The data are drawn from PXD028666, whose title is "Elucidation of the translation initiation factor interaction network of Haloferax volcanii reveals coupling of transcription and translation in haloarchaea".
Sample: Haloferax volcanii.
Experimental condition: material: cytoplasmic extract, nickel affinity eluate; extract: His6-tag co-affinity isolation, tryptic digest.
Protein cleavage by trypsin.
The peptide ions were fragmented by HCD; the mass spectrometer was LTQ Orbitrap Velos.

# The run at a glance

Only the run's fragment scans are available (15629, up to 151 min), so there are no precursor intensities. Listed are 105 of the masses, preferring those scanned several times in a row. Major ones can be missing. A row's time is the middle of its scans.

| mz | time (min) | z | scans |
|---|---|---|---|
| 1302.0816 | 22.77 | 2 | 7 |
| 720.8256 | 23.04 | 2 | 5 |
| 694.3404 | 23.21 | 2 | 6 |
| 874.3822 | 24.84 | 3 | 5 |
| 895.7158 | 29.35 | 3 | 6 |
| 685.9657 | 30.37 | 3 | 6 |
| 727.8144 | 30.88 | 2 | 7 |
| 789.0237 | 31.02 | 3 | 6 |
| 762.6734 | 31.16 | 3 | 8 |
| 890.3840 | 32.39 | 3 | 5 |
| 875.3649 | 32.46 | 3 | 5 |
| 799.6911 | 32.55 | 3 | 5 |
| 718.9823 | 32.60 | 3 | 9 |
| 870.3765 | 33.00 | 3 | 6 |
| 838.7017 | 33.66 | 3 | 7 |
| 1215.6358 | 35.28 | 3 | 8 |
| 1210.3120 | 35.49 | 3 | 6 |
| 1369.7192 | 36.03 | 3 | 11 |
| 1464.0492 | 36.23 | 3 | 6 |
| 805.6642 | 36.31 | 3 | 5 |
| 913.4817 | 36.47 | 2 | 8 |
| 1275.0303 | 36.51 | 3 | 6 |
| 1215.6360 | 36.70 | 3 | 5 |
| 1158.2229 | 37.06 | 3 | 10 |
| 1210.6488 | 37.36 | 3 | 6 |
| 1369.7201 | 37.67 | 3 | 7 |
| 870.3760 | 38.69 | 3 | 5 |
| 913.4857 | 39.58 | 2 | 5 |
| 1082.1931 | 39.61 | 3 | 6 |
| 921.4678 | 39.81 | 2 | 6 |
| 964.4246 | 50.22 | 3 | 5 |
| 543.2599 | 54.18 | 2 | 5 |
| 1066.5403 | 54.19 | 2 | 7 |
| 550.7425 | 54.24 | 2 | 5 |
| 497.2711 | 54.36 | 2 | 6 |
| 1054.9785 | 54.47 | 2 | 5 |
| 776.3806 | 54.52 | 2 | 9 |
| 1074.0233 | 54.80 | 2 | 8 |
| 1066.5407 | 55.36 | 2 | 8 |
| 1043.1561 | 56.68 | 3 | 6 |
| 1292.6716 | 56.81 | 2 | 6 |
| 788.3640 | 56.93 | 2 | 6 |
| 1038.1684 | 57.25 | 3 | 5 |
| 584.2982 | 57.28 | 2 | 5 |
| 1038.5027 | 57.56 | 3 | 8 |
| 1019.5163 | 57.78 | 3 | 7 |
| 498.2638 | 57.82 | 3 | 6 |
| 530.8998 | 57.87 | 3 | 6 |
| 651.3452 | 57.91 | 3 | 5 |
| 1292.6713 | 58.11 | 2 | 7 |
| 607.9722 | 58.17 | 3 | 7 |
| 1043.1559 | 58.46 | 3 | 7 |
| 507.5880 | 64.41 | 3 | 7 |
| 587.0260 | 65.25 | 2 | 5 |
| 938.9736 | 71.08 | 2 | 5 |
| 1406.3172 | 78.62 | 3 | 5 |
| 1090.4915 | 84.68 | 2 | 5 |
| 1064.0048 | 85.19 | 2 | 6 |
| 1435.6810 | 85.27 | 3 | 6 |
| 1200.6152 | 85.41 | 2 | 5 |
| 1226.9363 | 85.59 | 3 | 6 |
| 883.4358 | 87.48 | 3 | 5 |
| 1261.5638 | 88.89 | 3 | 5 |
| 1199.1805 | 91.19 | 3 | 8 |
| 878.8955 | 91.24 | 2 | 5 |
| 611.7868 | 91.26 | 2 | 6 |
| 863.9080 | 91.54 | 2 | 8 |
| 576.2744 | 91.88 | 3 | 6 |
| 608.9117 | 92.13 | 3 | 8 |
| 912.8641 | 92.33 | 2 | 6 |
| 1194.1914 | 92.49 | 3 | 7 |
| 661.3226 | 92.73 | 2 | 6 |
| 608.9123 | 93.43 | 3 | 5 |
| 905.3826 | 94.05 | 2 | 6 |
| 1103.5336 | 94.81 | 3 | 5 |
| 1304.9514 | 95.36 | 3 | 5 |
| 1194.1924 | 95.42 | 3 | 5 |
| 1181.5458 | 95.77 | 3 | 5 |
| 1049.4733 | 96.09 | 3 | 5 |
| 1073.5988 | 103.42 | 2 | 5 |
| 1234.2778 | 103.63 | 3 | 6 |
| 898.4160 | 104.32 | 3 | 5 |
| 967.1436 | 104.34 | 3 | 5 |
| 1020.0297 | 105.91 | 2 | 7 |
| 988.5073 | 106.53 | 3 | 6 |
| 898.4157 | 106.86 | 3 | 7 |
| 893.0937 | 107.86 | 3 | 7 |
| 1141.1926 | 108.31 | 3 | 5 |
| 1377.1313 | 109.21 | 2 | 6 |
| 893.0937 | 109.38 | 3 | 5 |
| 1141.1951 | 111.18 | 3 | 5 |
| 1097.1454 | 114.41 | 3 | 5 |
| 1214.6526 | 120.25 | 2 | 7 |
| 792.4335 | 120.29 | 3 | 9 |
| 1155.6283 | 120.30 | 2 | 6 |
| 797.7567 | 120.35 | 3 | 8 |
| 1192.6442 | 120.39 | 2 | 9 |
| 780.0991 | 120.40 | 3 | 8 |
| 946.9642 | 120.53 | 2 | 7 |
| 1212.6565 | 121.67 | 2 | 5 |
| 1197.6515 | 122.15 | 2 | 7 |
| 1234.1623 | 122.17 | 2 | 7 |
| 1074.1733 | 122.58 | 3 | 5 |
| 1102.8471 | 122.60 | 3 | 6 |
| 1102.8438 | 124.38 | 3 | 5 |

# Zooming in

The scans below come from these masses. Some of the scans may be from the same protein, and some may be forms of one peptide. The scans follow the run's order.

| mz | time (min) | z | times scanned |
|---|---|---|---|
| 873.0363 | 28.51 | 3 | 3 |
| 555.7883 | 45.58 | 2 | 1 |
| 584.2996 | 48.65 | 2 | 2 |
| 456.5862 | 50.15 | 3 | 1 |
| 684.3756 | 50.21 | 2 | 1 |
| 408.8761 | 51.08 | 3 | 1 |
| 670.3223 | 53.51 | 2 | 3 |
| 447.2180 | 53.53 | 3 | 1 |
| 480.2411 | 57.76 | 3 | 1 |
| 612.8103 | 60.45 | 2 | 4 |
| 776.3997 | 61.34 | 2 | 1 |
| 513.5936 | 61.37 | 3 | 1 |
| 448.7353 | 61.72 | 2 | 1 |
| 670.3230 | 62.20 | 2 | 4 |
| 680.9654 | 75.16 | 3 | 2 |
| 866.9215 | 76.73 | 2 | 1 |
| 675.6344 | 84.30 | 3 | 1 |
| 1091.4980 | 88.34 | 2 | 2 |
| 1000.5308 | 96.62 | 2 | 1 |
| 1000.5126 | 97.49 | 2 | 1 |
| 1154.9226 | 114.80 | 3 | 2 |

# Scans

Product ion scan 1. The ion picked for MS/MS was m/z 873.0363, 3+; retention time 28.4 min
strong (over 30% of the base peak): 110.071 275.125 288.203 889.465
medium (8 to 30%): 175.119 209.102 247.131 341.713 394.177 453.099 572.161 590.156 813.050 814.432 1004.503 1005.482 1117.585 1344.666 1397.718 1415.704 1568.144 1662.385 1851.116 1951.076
Identified fragments: none
Putative peptide: no confident match

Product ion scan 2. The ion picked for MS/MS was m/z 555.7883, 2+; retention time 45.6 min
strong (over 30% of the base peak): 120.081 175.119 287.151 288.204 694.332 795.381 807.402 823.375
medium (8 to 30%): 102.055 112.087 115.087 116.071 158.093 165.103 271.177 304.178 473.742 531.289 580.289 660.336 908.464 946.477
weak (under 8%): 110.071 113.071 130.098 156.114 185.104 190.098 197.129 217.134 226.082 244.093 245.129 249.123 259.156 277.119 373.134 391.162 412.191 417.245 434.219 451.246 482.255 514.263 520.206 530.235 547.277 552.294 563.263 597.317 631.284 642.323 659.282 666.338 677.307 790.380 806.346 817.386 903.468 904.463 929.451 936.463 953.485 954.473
Identified fragments:
* 175.12 = y(1) +R
* 288.20 = y(2) +I
* 417.25 = y(3) +E
* 531.29 = y(4) +N
* 660.34 = y(5) +E
* 807.40 = y(6) +F
* 482.26 = y(7)^2 +R
* 304.18 = b(2) +FR
* 451.25 = b(3) +F
* 580.29 = b(4) +E
* 694.33 = b(5) +N
* 823.38 = b(6) +E
* 412.19 = b(6)^2
* 936.46 = b(7) +I
* 158.09 = y(1)-17
* 271.18 = y(2)-17
* 514.26 = y(4)-17
* 642.32 = y(5)-18
* 790.38 = y(6)-17
* 946.48 = y(7)-17
* 473.74 = y(7)-17^2
* 287.15 = b(2)-17
* 434.22 = b(3)-17
* 563.26 = b(4)-17
* 677.31 = b(5)-17
* 806.35 = b(6)-17
* 552.29 = a(4)
* 666.34 = a(5)
* 795.38 = a(6)
* 908.46 = a(7)
* 547.28 = prec-17^2
* 226.08 = int. EN-18
* 244.09 = int. EN
* 249.12 = int. FE-28
* 277.12 = int. FE
* 373.13 = int. ENE
* 391.16 = int. FEN
* 520.21 = int. FENE
* 102.06 = imm. E
* 112.09 = imm. R-17
* 120.08 = imm. F
Putative peptide: FRFENEIR (prob. 0.99)
Protein: Translation initiation factor eIF-2B (FQA18_04565, A0A6C0UW22)

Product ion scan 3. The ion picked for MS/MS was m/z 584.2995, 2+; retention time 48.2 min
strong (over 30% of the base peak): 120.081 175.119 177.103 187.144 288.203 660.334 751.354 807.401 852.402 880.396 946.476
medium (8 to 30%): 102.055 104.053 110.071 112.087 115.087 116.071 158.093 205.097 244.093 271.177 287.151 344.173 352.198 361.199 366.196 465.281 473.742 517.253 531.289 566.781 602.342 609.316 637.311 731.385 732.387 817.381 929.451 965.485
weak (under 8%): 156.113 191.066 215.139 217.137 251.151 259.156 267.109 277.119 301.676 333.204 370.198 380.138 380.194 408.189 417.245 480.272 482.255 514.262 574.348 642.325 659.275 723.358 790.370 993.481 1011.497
Compared with scan 2, this peptide measures about 57.02 Da heavier. Shared peaks include that scan's y(1), y(2), y(3), y(4), y(5), y(6) and y(7)^2. Moved by the same mass: that scan's b(2) to 361.20 (b(3) here), b(4) to 637.31 (b(5) here), b(5) to 751.35 (b(6) here), b(6) to 880.40 (b(7) here), b(7) to 993.48 (b(8) here).
Identified fragments:
* 175.12 = y(1) +R
* 288.20 = y(2) +I
* 417.25 = y(3) +E
* 531.29 = y(4) +N
* 660.33 = y(5) +E
* 807.40 = y(6) +F
* 482.26 = y(7)^2 +R
* 205.10 = b(2) +GF
* 361.20 = b(3) +R
* 637.31 = b(5) +FE
* 751.35 = b(6) +N
* 880.40 = b(7) +E
* 993.48 = b(8) +I
* 158.09 = y(1)-17
* 271.18 = y(2)-17
* 514.26 = y(4)-17
* 642.33 = y(5)-18
* 790.37 = y(6)-17
* 946.48 = y(7)-17
* 473.74 = y(7)-17^2
* 344.17 = b(3)-17
* 177.10 = a(2)
* 333.20 = a(3)
* 609.32 = a(5)
* 723.36 = a(6)
* 852.40 = a(7)
* 965.49 = a(8)
* 244.09 = int. EN
* 277.12 = int. FE
* 102.06 = imm. E
* 112.09 = imm. R-17
* 120.08 = imm. F
Putative peptide: GFRFENEIR (prob. 0.99)
Protein: Translation initiation factor eIF-2B (FQA18_04565, A0A6C0UW22)

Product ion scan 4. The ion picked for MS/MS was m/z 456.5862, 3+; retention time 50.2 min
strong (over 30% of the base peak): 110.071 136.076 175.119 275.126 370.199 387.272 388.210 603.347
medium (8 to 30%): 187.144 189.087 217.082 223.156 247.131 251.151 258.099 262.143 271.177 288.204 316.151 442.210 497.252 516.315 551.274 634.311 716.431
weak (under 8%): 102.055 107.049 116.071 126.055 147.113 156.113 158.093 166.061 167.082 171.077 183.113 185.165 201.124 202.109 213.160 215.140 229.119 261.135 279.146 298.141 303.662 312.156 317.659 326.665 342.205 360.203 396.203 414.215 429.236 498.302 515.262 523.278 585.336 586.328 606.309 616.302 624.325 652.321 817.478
Identified fragments:
* 175.12 = y(1) +R
* 288.20 = y(2) +I
* 387.27 = y(3) +V
* 516.32 = y(4) +E
* 603.35 = y(5) +S
* 716.43 = y(6) +I
* 817.48 = y(7) +T
* 275.13 = b(2) +HH
* 388.21 = b(3) +I
* 551.27 = b(4) +Y
* 652.32 = b(5) +T
* 326.67 = b(5)^2
* 158.09 = y(1)-17
* 271.18 = y(2)-17
* 498.30 = y(4)-18
* 585.34 = y(5)-18
* 370.20 = b(3)-18
* 634.31 = b(5)-18
* 317.66 = b(5)-18^2
* 247.13 = a(2)
* 523.28 = a(4)
* 624.33 = a(5)
* 183.11 = int. IS-18
* 185.17 = int. VI-28
* 187.14 = int. TI-28
* 189.09 = int. SE-28
* 201.12 = int. IS
* 213.16 = int. VI
* 215.14 = int. TI
* 217.08 = int. SE
* 223.16 = int. HI-28
* 229.12 = int. EV
* 251.15 = int. HI
* 298.14 = int. SEV-18
* 316.15 = int. SEV
* 342.21 = int. EVI
* 414.22 = int. HIY
* 429.24 = int. ISEV
* 515.26 = int. HIYT
* 102.06 = imm. E
* 110.07 = imm. H
* 136.08 = imm. Y
Putative peptide: HHIYTISEVIR (prob. 0.99)
Protein: Ornithine cyclodeaminase (JK351_03835, A0A8T5BWY1)

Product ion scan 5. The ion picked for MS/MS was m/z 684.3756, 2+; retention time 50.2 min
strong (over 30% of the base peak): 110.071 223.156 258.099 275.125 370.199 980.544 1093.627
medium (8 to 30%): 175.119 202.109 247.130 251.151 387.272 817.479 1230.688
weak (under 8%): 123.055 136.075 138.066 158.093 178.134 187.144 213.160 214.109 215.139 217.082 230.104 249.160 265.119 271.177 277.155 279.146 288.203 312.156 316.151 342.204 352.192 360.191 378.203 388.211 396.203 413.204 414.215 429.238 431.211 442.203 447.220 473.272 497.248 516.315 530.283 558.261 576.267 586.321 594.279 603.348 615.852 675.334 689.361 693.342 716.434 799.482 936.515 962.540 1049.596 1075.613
The same neutral mass as scan 4, at another charge and at about the same time. The peaks in common include scan 4's b(3), y(1), y(2), y(3), y(4), y(5), y(6) and y(7).
Identified fragments:
* 175.12 = y(1) +R
* 288.20 = y(2) +I
* 387.27 = y(3) +V
* 516.32 = y(4) +E
* 603.35 = y(5) +S
* 716.43 = y(6) +I
* 817.48 = y(7) +T
* 980.54 = y(8) +Y
* 1093.63 = y(9) +I
* 1230.69 = y(10) +H
* 615.85 = y(10)^2
* 275.13 = b(2) +HH
* 388.21 = b(3) +I
* 158.09 = y(1)-17
* 271.18 = y(2)-17
* 586.32 = y(5)-17
* 962.54 = y(8)-18
* 1075.61 = y(9)-18
* 370.20 = b(3)-18
* 247.13 = a(2)
* 187.14 = int. TI-28
* 213.16 = int. VI
* 215.14 = int. TI
* 217.08 = int. SE
* 223.16 = int. HI-28
* 249.16 = int. IY-28
* 251.15 = int. HI
* 265.12 = int. YT
* 277.16 = int. IY
* 316.15 = int. SEV
* 342.20 = int. EVI
* 360.19 = int. IYT-18
* 378.20 = int. IYT
* 414.22 = int. HIY
* 429.24 = int. ISEV
* 110.07 = imm. H
* 136.08 = imm. Y
Putative peptide: HHIYTISEVIR (prob. 0.99)
Protein: Ornithine cyclodeaminase (JK351_03835, A0A8T5BWY1)

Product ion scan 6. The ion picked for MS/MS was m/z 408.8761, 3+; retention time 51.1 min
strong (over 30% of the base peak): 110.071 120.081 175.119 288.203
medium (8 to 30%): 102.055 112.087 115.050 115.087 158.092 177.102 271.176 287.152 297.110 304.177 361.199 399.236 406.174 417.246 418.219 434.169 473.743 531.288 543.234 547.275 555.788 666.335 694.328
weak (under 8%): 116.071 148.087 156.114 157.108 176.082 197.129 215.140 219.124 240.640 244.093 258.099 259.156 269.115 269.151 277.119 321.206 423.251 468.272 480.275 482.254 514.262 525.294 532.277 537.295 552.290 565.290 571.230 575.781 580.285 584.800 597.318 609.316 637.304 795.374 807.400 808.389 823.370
Compared with scan 3, this peptide measures about 57.02 Da heavier. Recurring here: scan 3's y(1), y(2), y(3), y(4), y(6) and y(7)^2. Moved by the same mass: scan 3's b(3) to 418.22 (b(4) here), b(5) to 694.33 (b(6) here).
Identified fragments:
* 175.12 = y(1) +R
* 288.20 = y(2) +I
* 417.25 = y(3) +E
* 531.29 = y(4) +N
* 807.40 = y(6) +FE
* 482.25 = y(7)^2 +R
* 555.79 = y(8)^2 +F
* 115.05 = b(2) +GG
* 418.22 = b(4) +FR
* 565.29 = b(5) +F
* 694.33 = b(6) +E
* 157.11 = y(1)-18
* 158.09 = y(1)-17
* 271.18 = y(2)-17
* 399.24 = y(3)-18
* 514.26 = y(4)-17
* 473.74 = y(7)-17^2
* 575.78 = y(9)-17^2
* 547.28 = b(5)-18
* 537.30 = a(5)
* 666.34 = a(6)
* 244.09 = int. EN
* 277.12 = int. FE
* 304.18 = int. FR
* 361.20 = int. GFR
* 580.29 = int. FRFE
* 102.06 = imm. E
* 112.09 = imm. R-17
* 120.08 = imm. F
Putative peptide: GGFRFENEIR (prob. 0.99)
Protein: Translation initiation factor eIF-2B (FQA18_04565, A0A6C0UW22)

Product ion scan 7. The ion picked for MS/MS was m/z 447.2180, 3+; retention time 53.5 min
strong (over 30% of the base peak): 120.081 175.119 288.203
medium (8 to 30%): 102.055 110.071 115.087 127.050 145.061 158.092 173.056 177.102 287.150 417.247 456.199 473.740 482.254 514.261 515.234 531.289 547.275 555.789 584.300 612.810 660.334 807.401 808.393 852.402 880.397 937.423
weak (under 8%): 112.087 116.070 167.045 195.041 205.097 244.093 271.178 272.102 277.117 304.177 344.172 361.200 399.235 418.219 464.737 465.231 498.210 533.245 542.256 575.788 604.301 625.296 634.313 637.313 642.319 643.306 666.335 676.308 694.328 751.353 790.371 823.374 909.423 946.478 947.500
Compared with scan 6, the neutral mass is about 115.03 Da heavier. The peaks in common include that scan's y(1), y(2), y(3), y(4), y(6), y(7)^2 and y(8)^2. Shifted by that mass: that scan's b(4) to 533.25 (b(5) here).
Identified fragments:
* 175.12 = y(1) +R
* 288.20 = y(2) +I
* 417.25 = y(3) +E
* 531.29 = y(4) +N
* 660.33 = y(5) +E
* 807.40 = y(6) +F
* 482.25 = y(7)^2 +R
* 555.79 = y(8)^2 +F
* 584.30 = y(9)^2 +G
* 612.81 = y(10)^2 +G
* 173.06 = b(2) +DG
* 533.25 = b(5) +GFR
* 158.09 = y(1)-17
* 271.18 = y(2)-17
* 399.24 = y(3)-18
* 514.26 = y(4)-17
* 642.32 = y(5)-18
* 643.31 = y(5)-17
* 790.37 = y(6)-17
* 946.48 = y(7)-17
* 473.74 = y(7)-17^2
* 547.28 = y(8)-17^2
* 575.79 = y(9)-17^2
* 604.30 = y(10)-17^2
* 515.23 = b(5)-18
* 145.06 = a(2)
* 177.10 = int. GF-28
* 205.10 = int. GF
* 244.09 = int. EN
* 277.12 = int. FE
* 304.18 = int. FR
* 361.20 = int. GFR
* 418.22 = int. GGFR
* 102.06 = imm. E
* 112.09 = imm. R-17
* 120.08 = imm. F
Putative peptide: DGGFRFENEIR (prob. 0.99)
Protein: Translation initiation factor eIF-2B (FQA18_04565, A0A6C0UW22)

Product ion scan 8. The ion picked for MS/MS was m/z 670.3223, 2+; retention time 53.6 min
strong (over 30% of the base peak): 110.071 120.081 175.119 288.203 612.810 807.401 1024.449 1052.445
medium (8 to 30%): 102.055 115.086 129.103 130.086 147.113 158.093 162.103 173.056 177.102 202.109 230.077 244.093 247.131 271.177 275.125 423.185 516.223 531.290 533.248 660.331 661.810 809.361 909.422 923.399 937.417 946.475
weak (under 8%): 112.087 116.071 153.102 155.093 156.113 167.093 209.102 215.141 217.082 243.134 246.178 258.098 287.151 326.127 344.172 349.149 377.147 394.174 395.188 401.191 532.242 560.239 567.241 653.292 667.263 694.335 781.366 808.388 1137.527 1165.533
Same neutral mass as scan 7, in a different charge state and at about the same time. The peaks in common include scan 7's b(2), b(5), y(1), y(2), y(4), y(5), y(6) and y(10)^2.
Identified fragments:
* 175.12 = y(1) +R
* 288.20 = y(2) +I
* 531.29 = y(4) +NE
* 660.33 = y(5) +E
* 807.40 = y(6) +F
* 612.81 = y(10)^2
* 173.06 = b(2) +DG
* 230.08 = b(3) +G
* 377.15 = b(4) +F
* 533.25 = b(5) +R
* 809.36 = b(7) +FE
* 923.40 = b(8) +N
* 1052.45 = b(9) +E
* 1165.53 = b(10) +I
* 158.09 = y(1)-17
* 271.18 = y(2)-17
* 946.48 = y(7)-17
* 516.22 = b(5)-17
* 349.15 = a(4)
* 781.37 = a(7)
* 1024.45 = a(9)
* 1137.53 = a(10)
* 661.81 = prec-17^2
* 215.14 = int. EI-28
* 243.13 = int. EI
* 244.09 = int. EN
* 102.06 = imm. E
* 112.09 = imm. R-17
* 120.08 = imm. F
Putative peptide: DGGFRFENEIR (prob. 0.99)
Protein: Translation initiation factor eIF-2B (FQA18_04565, A0A6C0UW22)

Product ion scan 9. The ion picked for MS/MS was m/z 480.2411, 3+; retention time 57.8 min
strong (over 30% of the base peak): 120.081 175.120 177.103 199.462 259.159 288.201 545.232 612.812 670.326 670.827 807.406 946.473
Compared with scan 7, this peptide measures about 99.07 Da heavier. The peaks in common include that scan's y(1), y(2), y(6) and y(10)^2.
Identified fragments:
* 175.12 = y(1) +R
* 288.20 = y(2) +I
* 807.41 = y(6)
* 612.81 = y(10)^2
* 670.33 = y(11)^2 +D
* 946.47 = y(7)-17
* 120.08 = imm. F
* 670.83 = y(11)^2 iso1
Putative peptide: VDGGFRFENEIR (prob. 0.90)
Protein: Translation initiation factor eIF-2B (FQA18_04565, A0A6C0UW22)

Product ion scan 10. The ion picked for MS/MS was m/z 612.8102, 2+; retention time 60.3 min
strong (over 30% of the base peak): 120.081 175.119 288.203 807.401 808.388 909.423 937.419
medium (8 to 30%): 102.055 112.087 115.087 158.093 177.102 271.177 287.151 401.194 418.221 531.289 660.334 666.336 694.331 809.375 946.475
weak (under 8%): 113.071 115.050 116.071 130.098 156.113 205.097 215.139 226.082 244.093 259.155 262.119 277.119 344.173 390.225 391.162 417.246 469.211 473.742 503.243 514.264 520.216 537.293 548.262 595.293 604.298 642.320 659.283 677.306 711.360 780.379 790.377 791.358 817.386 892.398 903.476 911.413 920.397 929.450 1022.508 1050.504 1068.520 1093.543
The same neutral mass as scan 6, in a different charge state, but 9 min later. Shared peaks include scan 6's b(2), b(4), b(6), y(1), y(2), y(3), y(4) and y(6).
Identified fragments:
* 175.12 = y(1) +R
* 288.20 = y(2) +I
* 417.25 = y(3) +E
* 531.29 = y(4) +N
* 660.33 = y(5) +E
* 807.40 = y(6) +F
* 115.05 = b(2) +GG
* 262.12 = b(3) +F
* 418.22 = b(4) +R
* 694.33 = b(6) +FE
* 937.42 = b(8) +NE
* 469.21 = b(8)^2
* 1050.50 = b(9) +I
* 158.09 = y(1)-17
* 271.18 = y(2)-17
* 514.26 = y(4)-17
* 642.32 = y(5)-18
* 946.48 = y(7)-17
* 473.74 = y(7)-17^2
* 1093.54 = y(8)-17
* 401.19 = b(4)-17
* 548.26 = b(5)-17
* 677.31 = b(6)-17
* 920.40 = b(8)-17
* 390.23 = a(4)
* 666.34 = a(6)
* 909.42 = a(8)
* 1022.51 = a(9)
* 604.30 = prec-17^2
* 177.10 = int. GF-28
* 205.10 = int. GF
* 226.08 = int. EN-18
* 244.09 = int. EN
* 277.12 = int. FE
* 391.16 = int. FEN
* 102.06 = imm. E
* 112.09 = imm. R-17
* 120.08 = imm. F
Putative peptide: GGFRFENEIR (prob. 0.99)
Protein: Translation initiation factor eIF-2B (FQA18_04565, A0A6C0UW22)

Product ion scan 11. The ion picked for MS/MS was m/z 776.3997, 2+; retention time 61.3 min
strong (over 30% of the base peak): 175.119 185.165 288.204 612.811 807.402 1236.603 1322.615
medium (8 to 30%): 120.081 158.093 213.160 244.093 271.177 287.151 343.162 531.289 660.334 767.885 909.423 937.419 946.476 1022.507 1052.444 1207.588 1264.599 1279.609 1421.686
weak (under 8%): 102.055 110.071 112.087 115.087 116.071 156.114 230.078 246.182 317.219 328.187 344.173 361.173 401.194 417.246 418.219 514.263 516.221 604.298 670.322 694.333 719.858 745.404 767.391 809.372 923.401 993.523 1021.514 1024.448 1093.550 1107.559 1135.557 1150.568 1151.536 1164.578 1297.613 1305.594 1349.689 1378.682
Identified fragments: none
Putative peptide: no confident match

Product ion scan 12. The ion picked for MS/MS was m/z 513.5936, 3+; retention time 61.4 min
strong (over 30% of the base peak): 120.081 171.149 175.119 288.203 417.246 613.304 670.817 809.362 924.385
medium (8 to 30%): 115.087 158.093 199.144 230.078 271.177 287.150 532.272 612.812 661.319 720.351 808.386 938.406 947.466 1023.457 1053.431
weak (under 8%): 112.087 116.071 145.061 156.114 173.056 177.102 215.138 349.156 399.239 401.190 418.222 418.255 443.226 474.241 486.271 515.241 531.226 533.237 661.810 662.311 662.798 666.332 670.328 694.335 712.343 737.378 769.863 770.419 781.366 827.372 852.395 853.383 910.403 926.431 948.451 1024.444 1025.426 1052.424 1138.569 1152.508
Relative to scan 9, the neutral mass is about 100.06 Da heavier. The peaks in common include that scan's y(1) and y(2). Shifted by that mass, divided by the ion's charge: scan 9's y(11)^2 to 720.35 (y(12)^2 here).
Identified fragments:
* 175.12 = y(1) +R
* 288.20 = y(2) +I
* 417.25 = y(3) +E
* 532.27 = y(4) +N[+0.9840]
* 661.32 = y(5) +E
* 808.39 = y(6) +F
* 613.30 = y(10)^2
* 670.82 = y(11)^2 +D
* 720.35 = y(12)^2 +V
* 199.14 = b(2) +VV
* 158.09 = y(1)-17
* 271.18 = y(2)-17
* 399.24 = y(3)-18
* 515.24 = y(4)-17
* 947.47 = y(7)-17
* 661.81 = y(11)-18^2
* 171.15 = a(2)
* 145.06 = int. DG-28
* 173.06 = int. DG
* 230.08 = int. DGG
* 418.22 = int. GGFR
* 112.09 = imm. R-17
* 120.08 = imm. F
Putative peptide: VVDGGFRFEN[+0.9840]EIR (prob. 0.99)
Protein: Translation initiation factor eIF-2B (FQA18_04565, A0A6C0UW22)

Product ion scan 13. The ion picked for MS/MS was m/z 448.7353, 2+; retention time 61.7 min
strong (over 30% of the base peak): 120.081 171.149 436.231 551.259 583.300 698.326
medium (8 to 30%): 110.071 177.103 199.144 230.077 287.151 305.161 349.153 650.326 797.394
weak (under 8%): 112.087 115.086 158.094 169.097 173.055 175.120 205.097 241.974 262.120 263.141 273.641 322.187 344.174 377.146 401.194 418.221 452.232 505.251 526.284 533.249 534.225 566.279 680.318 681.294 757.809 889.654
Identified fragments:
* 322.19 = y(2) +RF
* 583.30 = y(5) +GGF
* 698.33 = y(6) +D
* 797.39 = y(7) +V
* 199.14 = b(2) +VV
* 305.16 = y(2)-17
* 452.23 = y(3)-17
* 680.32 = y(6)-18
* 681.29 = y(6)-17
* 171.15 = a(2)
* 173.06 = int. DG
* 177.10 = int. GF-28
* 205.10 = int. GF
* 230.08 = int. DGG
* 262.12 = int. GGF
* 377.15 = int. DGGF
* 418.22 = int. GGFR
* 112.09 = imm. R-17
* 120.08 = imm. F
Putative peptide: VVDGGFRF (prob. 0.99)
Protein: Translation initiation factor eIF-2B (FQA18_04565, A0A6C0UW22)

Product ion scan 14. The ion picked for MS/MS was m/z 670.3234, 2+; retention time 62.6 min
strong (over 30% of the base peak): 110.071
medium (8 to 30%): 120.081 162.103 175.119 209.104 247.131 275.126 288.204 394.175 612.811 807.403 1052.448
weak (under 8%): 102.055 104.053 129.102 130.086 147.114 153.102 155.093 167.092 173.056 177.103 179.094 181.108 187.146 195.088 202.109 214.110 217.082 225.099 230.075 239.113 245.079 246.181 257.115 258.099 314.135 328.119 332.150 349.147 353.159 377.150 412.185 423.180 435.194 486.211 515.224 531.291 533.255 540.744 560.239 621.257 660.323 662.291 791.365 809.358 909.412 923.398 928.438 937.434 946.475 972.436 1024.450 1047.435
The same neutral mass as scan 7, at another charge, but 9 min later. Shared peaks include scan 7's b(2), b(5), y(1), y(2), y(4), y(5), y(6) and y(10)^2.
Identified fragments:
* 175.12 = y(1) +R
* 288.20 = y(2) +I
* 531.29 = y(4) +NE
* 660.32 = y(5) +E
* 807.40 = y(6) +F
* 612.81 = y(10)^2
* 173.06 = b(2) +DG
* 230.08 = b(3) +G
* 377.15 = b(4) +F
* 533.26 = b(5) +R
* 809.36 = b(7) +FE
* 923.40 = b(8) +N
* 1052.45 = b(9) +E
* 946.48 = y(7)-17
* 332.15 = b(6)-17^2
* 1024.45 = a(9)
* 102.06 = imm. E
* 120.08 = imm. F
Putative peptide: DGGFRFENEIR (prob. 0.99)
Protein: Translation initiation factor eIF-2B (FQA18_04565, A0A6C0UW22)

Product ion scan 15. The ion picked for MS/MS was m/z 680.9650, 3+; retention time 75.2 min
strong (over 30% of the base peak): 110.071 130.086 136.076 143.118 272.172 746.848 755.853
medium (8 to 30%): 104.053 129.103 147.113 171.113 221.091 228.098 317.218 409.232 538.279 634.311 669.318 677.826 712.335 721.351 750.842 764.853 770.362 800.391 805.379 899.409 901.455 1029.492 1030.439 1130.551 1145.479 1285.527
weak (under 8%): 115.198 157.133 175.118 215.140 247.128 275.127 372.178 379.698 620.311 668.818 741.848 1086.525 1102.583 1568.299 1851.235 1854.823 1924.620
Identified fragments:
* 175.12 = y(1) +R
* 272.17 = y(2) +P
* 409.23 = y(3) +H
* 538.28 = y(4) +E
* 669.32 = y(5) +M
* 770.36 = y(6) +T
* 899.41 = y(7) +E
* 1030.44 = y(8) +M
* 1145.48 = y(9) +D
* 171.11 = b(2) +GL
* 1285.53 = y(11)-64
* 143.12 = a(2)
* 221.09 = int. YG
* 104.05 = imm. M
* 110.07 = imm. H
* 136.08 = imm. Y
Putative peptide: GLYGTSLGM[+15.9949]DMETMEHPR (prob. 0.98)
Protein: Ornithine cyclodeaminase (JK351_03835, A0A8T5BWY1)

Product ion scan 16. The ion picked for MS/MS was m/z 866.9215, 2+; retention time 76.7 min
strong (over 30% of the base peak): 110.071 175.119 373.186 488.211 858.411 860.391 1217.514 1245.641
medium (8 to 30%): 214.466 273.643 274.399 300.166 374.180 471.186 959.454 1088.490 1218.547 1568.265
Identified fragments:
* 175.12 = y(1) +R
* 1245.64 = y(11)
* 373.19 = b(3) +RTD
* 488.21 = b(4) +D
* 860.39 = b(8)
* 959.45 = b(9) +V
* 1088.49 = b(10) +E
* 1217.51 = b(11) +E
* 471.19 = b(4)-17
* 858.41 = prec-17^2
Putative peptide: RTDDAETAVEEIVER (prob. 0.99)
Protein: TATA-box-binding protein 2 (tbp2, D4H071)

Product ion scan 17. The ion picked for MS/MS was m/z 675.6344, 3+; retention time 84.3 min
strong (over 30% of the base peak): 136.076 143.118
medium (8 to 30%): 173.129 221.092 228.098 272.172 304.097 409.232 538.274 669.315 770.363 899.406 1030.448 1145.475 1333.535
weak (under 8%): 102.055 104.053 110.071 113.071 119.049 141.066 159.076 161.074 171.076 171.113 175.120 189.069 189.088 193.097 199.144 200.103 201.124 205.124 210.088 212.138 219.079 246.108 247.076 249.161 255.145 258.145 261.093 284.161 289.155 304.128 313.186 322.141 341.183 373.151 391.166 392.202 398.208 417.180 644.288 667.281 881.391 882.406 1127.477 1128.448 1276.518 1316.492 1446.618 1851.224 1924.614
Compared with scan 15, this peptide measures about 15.99 Da lighter. Recurring here: scan 15's y(2), y(3), y(4), y(5), y(6), y(7), y(8) and y(9).
Identified fragments:
* 175.12 = y(1) +R
* 272.17 = y(2) +P
* 409.23 = y(3) +H
* 538.27 = y(4) +E
* 669.32 = y(5) +M
* 770.36 = y(6) +T
* 899.41 = y(7) +E
* 1030.45 = y(8) +M
* 1145.48 = y(9) +D
* 1276.52 = y(10) +M
* 1333.54 = y(11) +G
* 1446.62 = y(12) +L
* 171.11 = b(2) +GL
* 255.15 = y(2)-17
* 392.20 = y(3)-17
* 881.39 = y(7)-18
* 1128.45 = y(9)-17
* 143.12 = a(2)
* 141.07 = int. GT-18
* 159.08 = int. GT
* 161.07 = int. GM-28
* 171.08 = int. TS-18
* 173.13 = int. SL-28
* 189.07 = int. GM
* 189.09 = int. TS
* 193.10 = int. YG-28
* 201.12 = int. SL
* 219.08 = int. MD-28
* 221.09 = int. YG
* 228.10 = int. GTS-18
* 246.11 = int. GTS
* 247.08 = int. MD
* 258.15 = int. SLG
* 261.09 = int. ME
* 304.10 = int. GMD
* 304.13 = int. YGT-18
* 322.14 = int. YGT
* 417.18 = int. LGMD
* 102.06 = imm. E
* 104.05 = imm. M
* 110.07 = imm. H
* 136.08 = imm. Y
Putative peptide: GLYGTSLGMDMETMEHPR (prob. 0.99)
Protein: Ornithine cyclodeaminase (JK351_03835, A0A8T5BWY1)

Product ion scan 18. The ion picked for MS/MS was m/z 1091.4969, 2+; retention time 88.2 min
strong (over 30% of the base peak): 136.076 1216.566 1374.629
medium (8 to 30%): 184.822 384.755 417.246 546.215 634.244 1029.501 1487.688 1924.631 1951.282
Identified fragments:
* 417.25 = y(3) +IER
* 1216.57 = y(11)
* 1374.63 = y(13) +SA
* 546.22 = b(5)-18
* 136.08 = imm. Y
Putative peptide: EGYVDMISAGNGFATHDIER (prob. 0.60); else another sequence or form (prob. 0.40)
Protein: Ornithine cyclodeaminase (JK351_03835, A0A8T5BWY1), if the peptide is right

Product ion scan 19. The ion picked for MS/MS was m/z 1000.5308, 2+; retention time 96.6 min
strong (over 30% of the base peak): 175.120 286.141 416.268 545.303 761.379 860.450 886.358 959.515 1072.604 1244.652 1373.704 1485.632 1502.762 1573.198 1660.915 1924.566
Identified fragments:
* 175.12 = y(1) +R
* 416.27 = y(4) +AGI
* 545.30 = y(5) +E
* 761.38 = y(7) +TD
* 860.45 = y(8) +V
* 959.52 = y(9) +V
* 1072.60 = y(10) +L
* 1244.65 = y(12) +GD
* 1373.70 = y(13) +E
* 1502.76 = y(14) +E
* 286.14 = int. GDL
Putative peptide: VLNGIEEGDLVVTDEAGIR as its M+1 isotope (prob. 0.80); else VLN[+0.9840]GIEEGDLVVTDEAGIR (prob. 0.10)
Protein: Ornithine cyclodeaminase (JK351_03835, A0A8T5BWY1)

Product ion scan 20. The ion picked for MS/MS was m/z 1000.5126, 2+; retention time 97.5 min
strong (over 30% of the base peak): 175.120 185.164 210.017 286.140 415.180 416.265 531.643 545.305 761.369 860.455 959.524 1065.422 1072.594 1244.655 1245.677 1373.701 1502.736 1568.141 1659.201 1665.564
Identified fragments:
* 175.12 = y(1) +R
* 416.27 = y(4) +AGI
* 545.31 = y(5) +E
* 761.37 = y(7) +TD
* 860.46 = y(8) +V
* 959.52 = y(9) +V
* 1072.59 = y(10) +L
* 1244.66 = y(12) +GD
* 1373.70 = y(13) +E
* 1502.74 = y(14) +E
* 185.16 = a(2)
* 286.14 = int. LN[+0.9840]G
Putative peptide: VLN[+0.9840]GIEEGDLVVTDEAGIR (prob. 0.90)
Protein: Ornithine cyclodeaminase (JK351_03835, A0A8T5BWY1)

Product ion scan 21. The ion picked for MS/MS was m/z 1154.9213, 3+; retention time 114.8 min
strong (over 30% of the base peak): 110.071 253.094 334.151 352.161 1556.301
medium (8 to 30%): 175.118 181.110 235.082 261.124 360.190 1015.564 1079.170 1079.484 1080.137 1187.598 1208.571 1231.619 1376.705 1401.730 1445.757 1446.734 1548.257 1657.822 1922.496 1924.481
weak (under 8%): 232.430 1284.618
Identified fragments:
* 175.12 = y(1) +R
* 1015.56 = y(9)
* 1231.62 = y(11) +TD
* 1445.76 = y(13) +TI
* 1657.82 = y(15) +PD
* 1376.71 = y(26)^2
* 1556.30 = y(29)^2 +PYV
* 253.09 = b(2) +HD
* 352.16 = b(3) +V
* 235.08 = b(2)-18
* 334.15 = b(3)-18
* 261.12 = int. PY
* 360.19 = int. VPY
* 110.07 = imm. H
Putative peptide: HDVPYVLAGSIRDDGPLPDTITDTIEAQNAIR (prob. 0.90)
Protein: Ornithine cyclodeaminase (JK351_03835, A0A8T5BWY1)

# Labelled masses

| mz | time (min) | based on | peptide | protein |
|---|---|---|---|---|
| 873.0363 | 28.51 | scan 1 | unassigned | - |
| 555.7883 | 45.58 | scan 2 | FRFENEIR | Translation initiation factor eIF-2B (A0A6C0UW22) |
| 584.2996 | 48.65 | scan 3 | GFRFENEIR | Translation initiation factor eIF-2B (A0A6C0UW22) |
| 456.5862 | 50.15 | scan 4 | HHIYTISEVIR | Ornithine cyclodeaminase (A0A8T5BWY1) |
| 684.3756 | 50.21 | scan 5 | HHIYTISEVIR | Ornithine cyclodeaminase (A0A8T5BWY1) |
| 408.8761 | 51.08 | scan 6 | GGFRFENEIR | Translation initiation factor eIF-2B (A0A6C0UW22) |
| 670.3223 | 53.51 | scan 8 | DGGFRFENEIR | Translation initiation factor eIF-2B (A0A6C0UW22) |
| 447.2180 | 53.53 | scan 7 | DGGFRFENEIR | Translation initiation factor eIF-2B (A0A6C0UW22) |
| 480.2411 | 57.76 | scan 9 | VDGGFRFENEIR | Translation initiation factor eIF-2B (A0A6C0UW22) |
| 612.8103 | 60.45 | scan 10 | GGFRFENEIR | Translation initiation factor eIF-2B (A0A6C0UW22) |
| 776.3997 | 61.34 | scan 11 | unassigned | - |
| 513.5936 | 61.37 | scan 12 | VVDGGFRFEN[+0.9840]EIR | Translation initiation factor eIF-2B (A0A6C0UW22) |
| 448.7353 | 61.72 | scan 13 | VVDGGFRF | Translation initiation factor eIF-2B (A0A6C0UW22) |
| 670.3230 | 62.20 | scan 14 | DGGFRFENEIR | Translation initiation factor eIF-2B (A0A6C0UW22) |
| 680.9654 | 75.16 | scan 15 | GLYGTSLGM[+15.9949]DMETMEHPR | Ornithine cyclodeaminase (A0A8T5BWY1) |
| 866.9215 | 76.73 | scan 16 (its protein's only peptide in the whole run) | RTDDAETAVEEIVER | tbp2 (rests on one peptide) |
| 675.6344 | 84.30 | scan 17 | GLYGTSLGMDMETMEHPR | Ornithine cyclodeaminase (A0A8T5BWY1) |
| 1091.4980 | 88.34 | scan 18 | EGYVDMISAGNGFATHDIER (uncertain) | Ornithine cyclodeaminase (A0A8T5BWY1), if the peptide is right |
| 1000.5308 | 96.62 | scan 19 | VLNGIEEGDLVVTDEAGIR as its M+1 isotope (uncertain) | Ornithine cyclodeaminase (A0A8T5BWY1) |
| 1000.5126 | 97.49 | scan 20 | VLN[+0.9840]GIEEGDLVVTDEAGIR | Ornithine cyclodeaminase (A0A8T5BWY1) |
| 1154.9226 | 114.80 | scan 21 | HDVPYVLAGSIRDDGPLPDTITDTIEAQNAIR | Ornithine cyclodeaminase (A0A8T5BWY1) |

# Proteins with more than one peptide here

- Scans 2, 3, 6, 7, 8, 9, 10, 12, 13 and 14: 7 peptides of Translation initiation factor eIF-2B (FQA18_04565, A0A6C0UW22). These scans cover residues 230-242 of its 282 residues.
- Scans 4, 5, 15, 17, 19, 20 and 21: 4 peptides of Ornithine cyclodeaminase (JK351_03835, A0A8T5BWY1). These scans cover residues 140-158, 249-266, 271-281 and 305-336 of its 416 residues. Scan 18 may belong here too.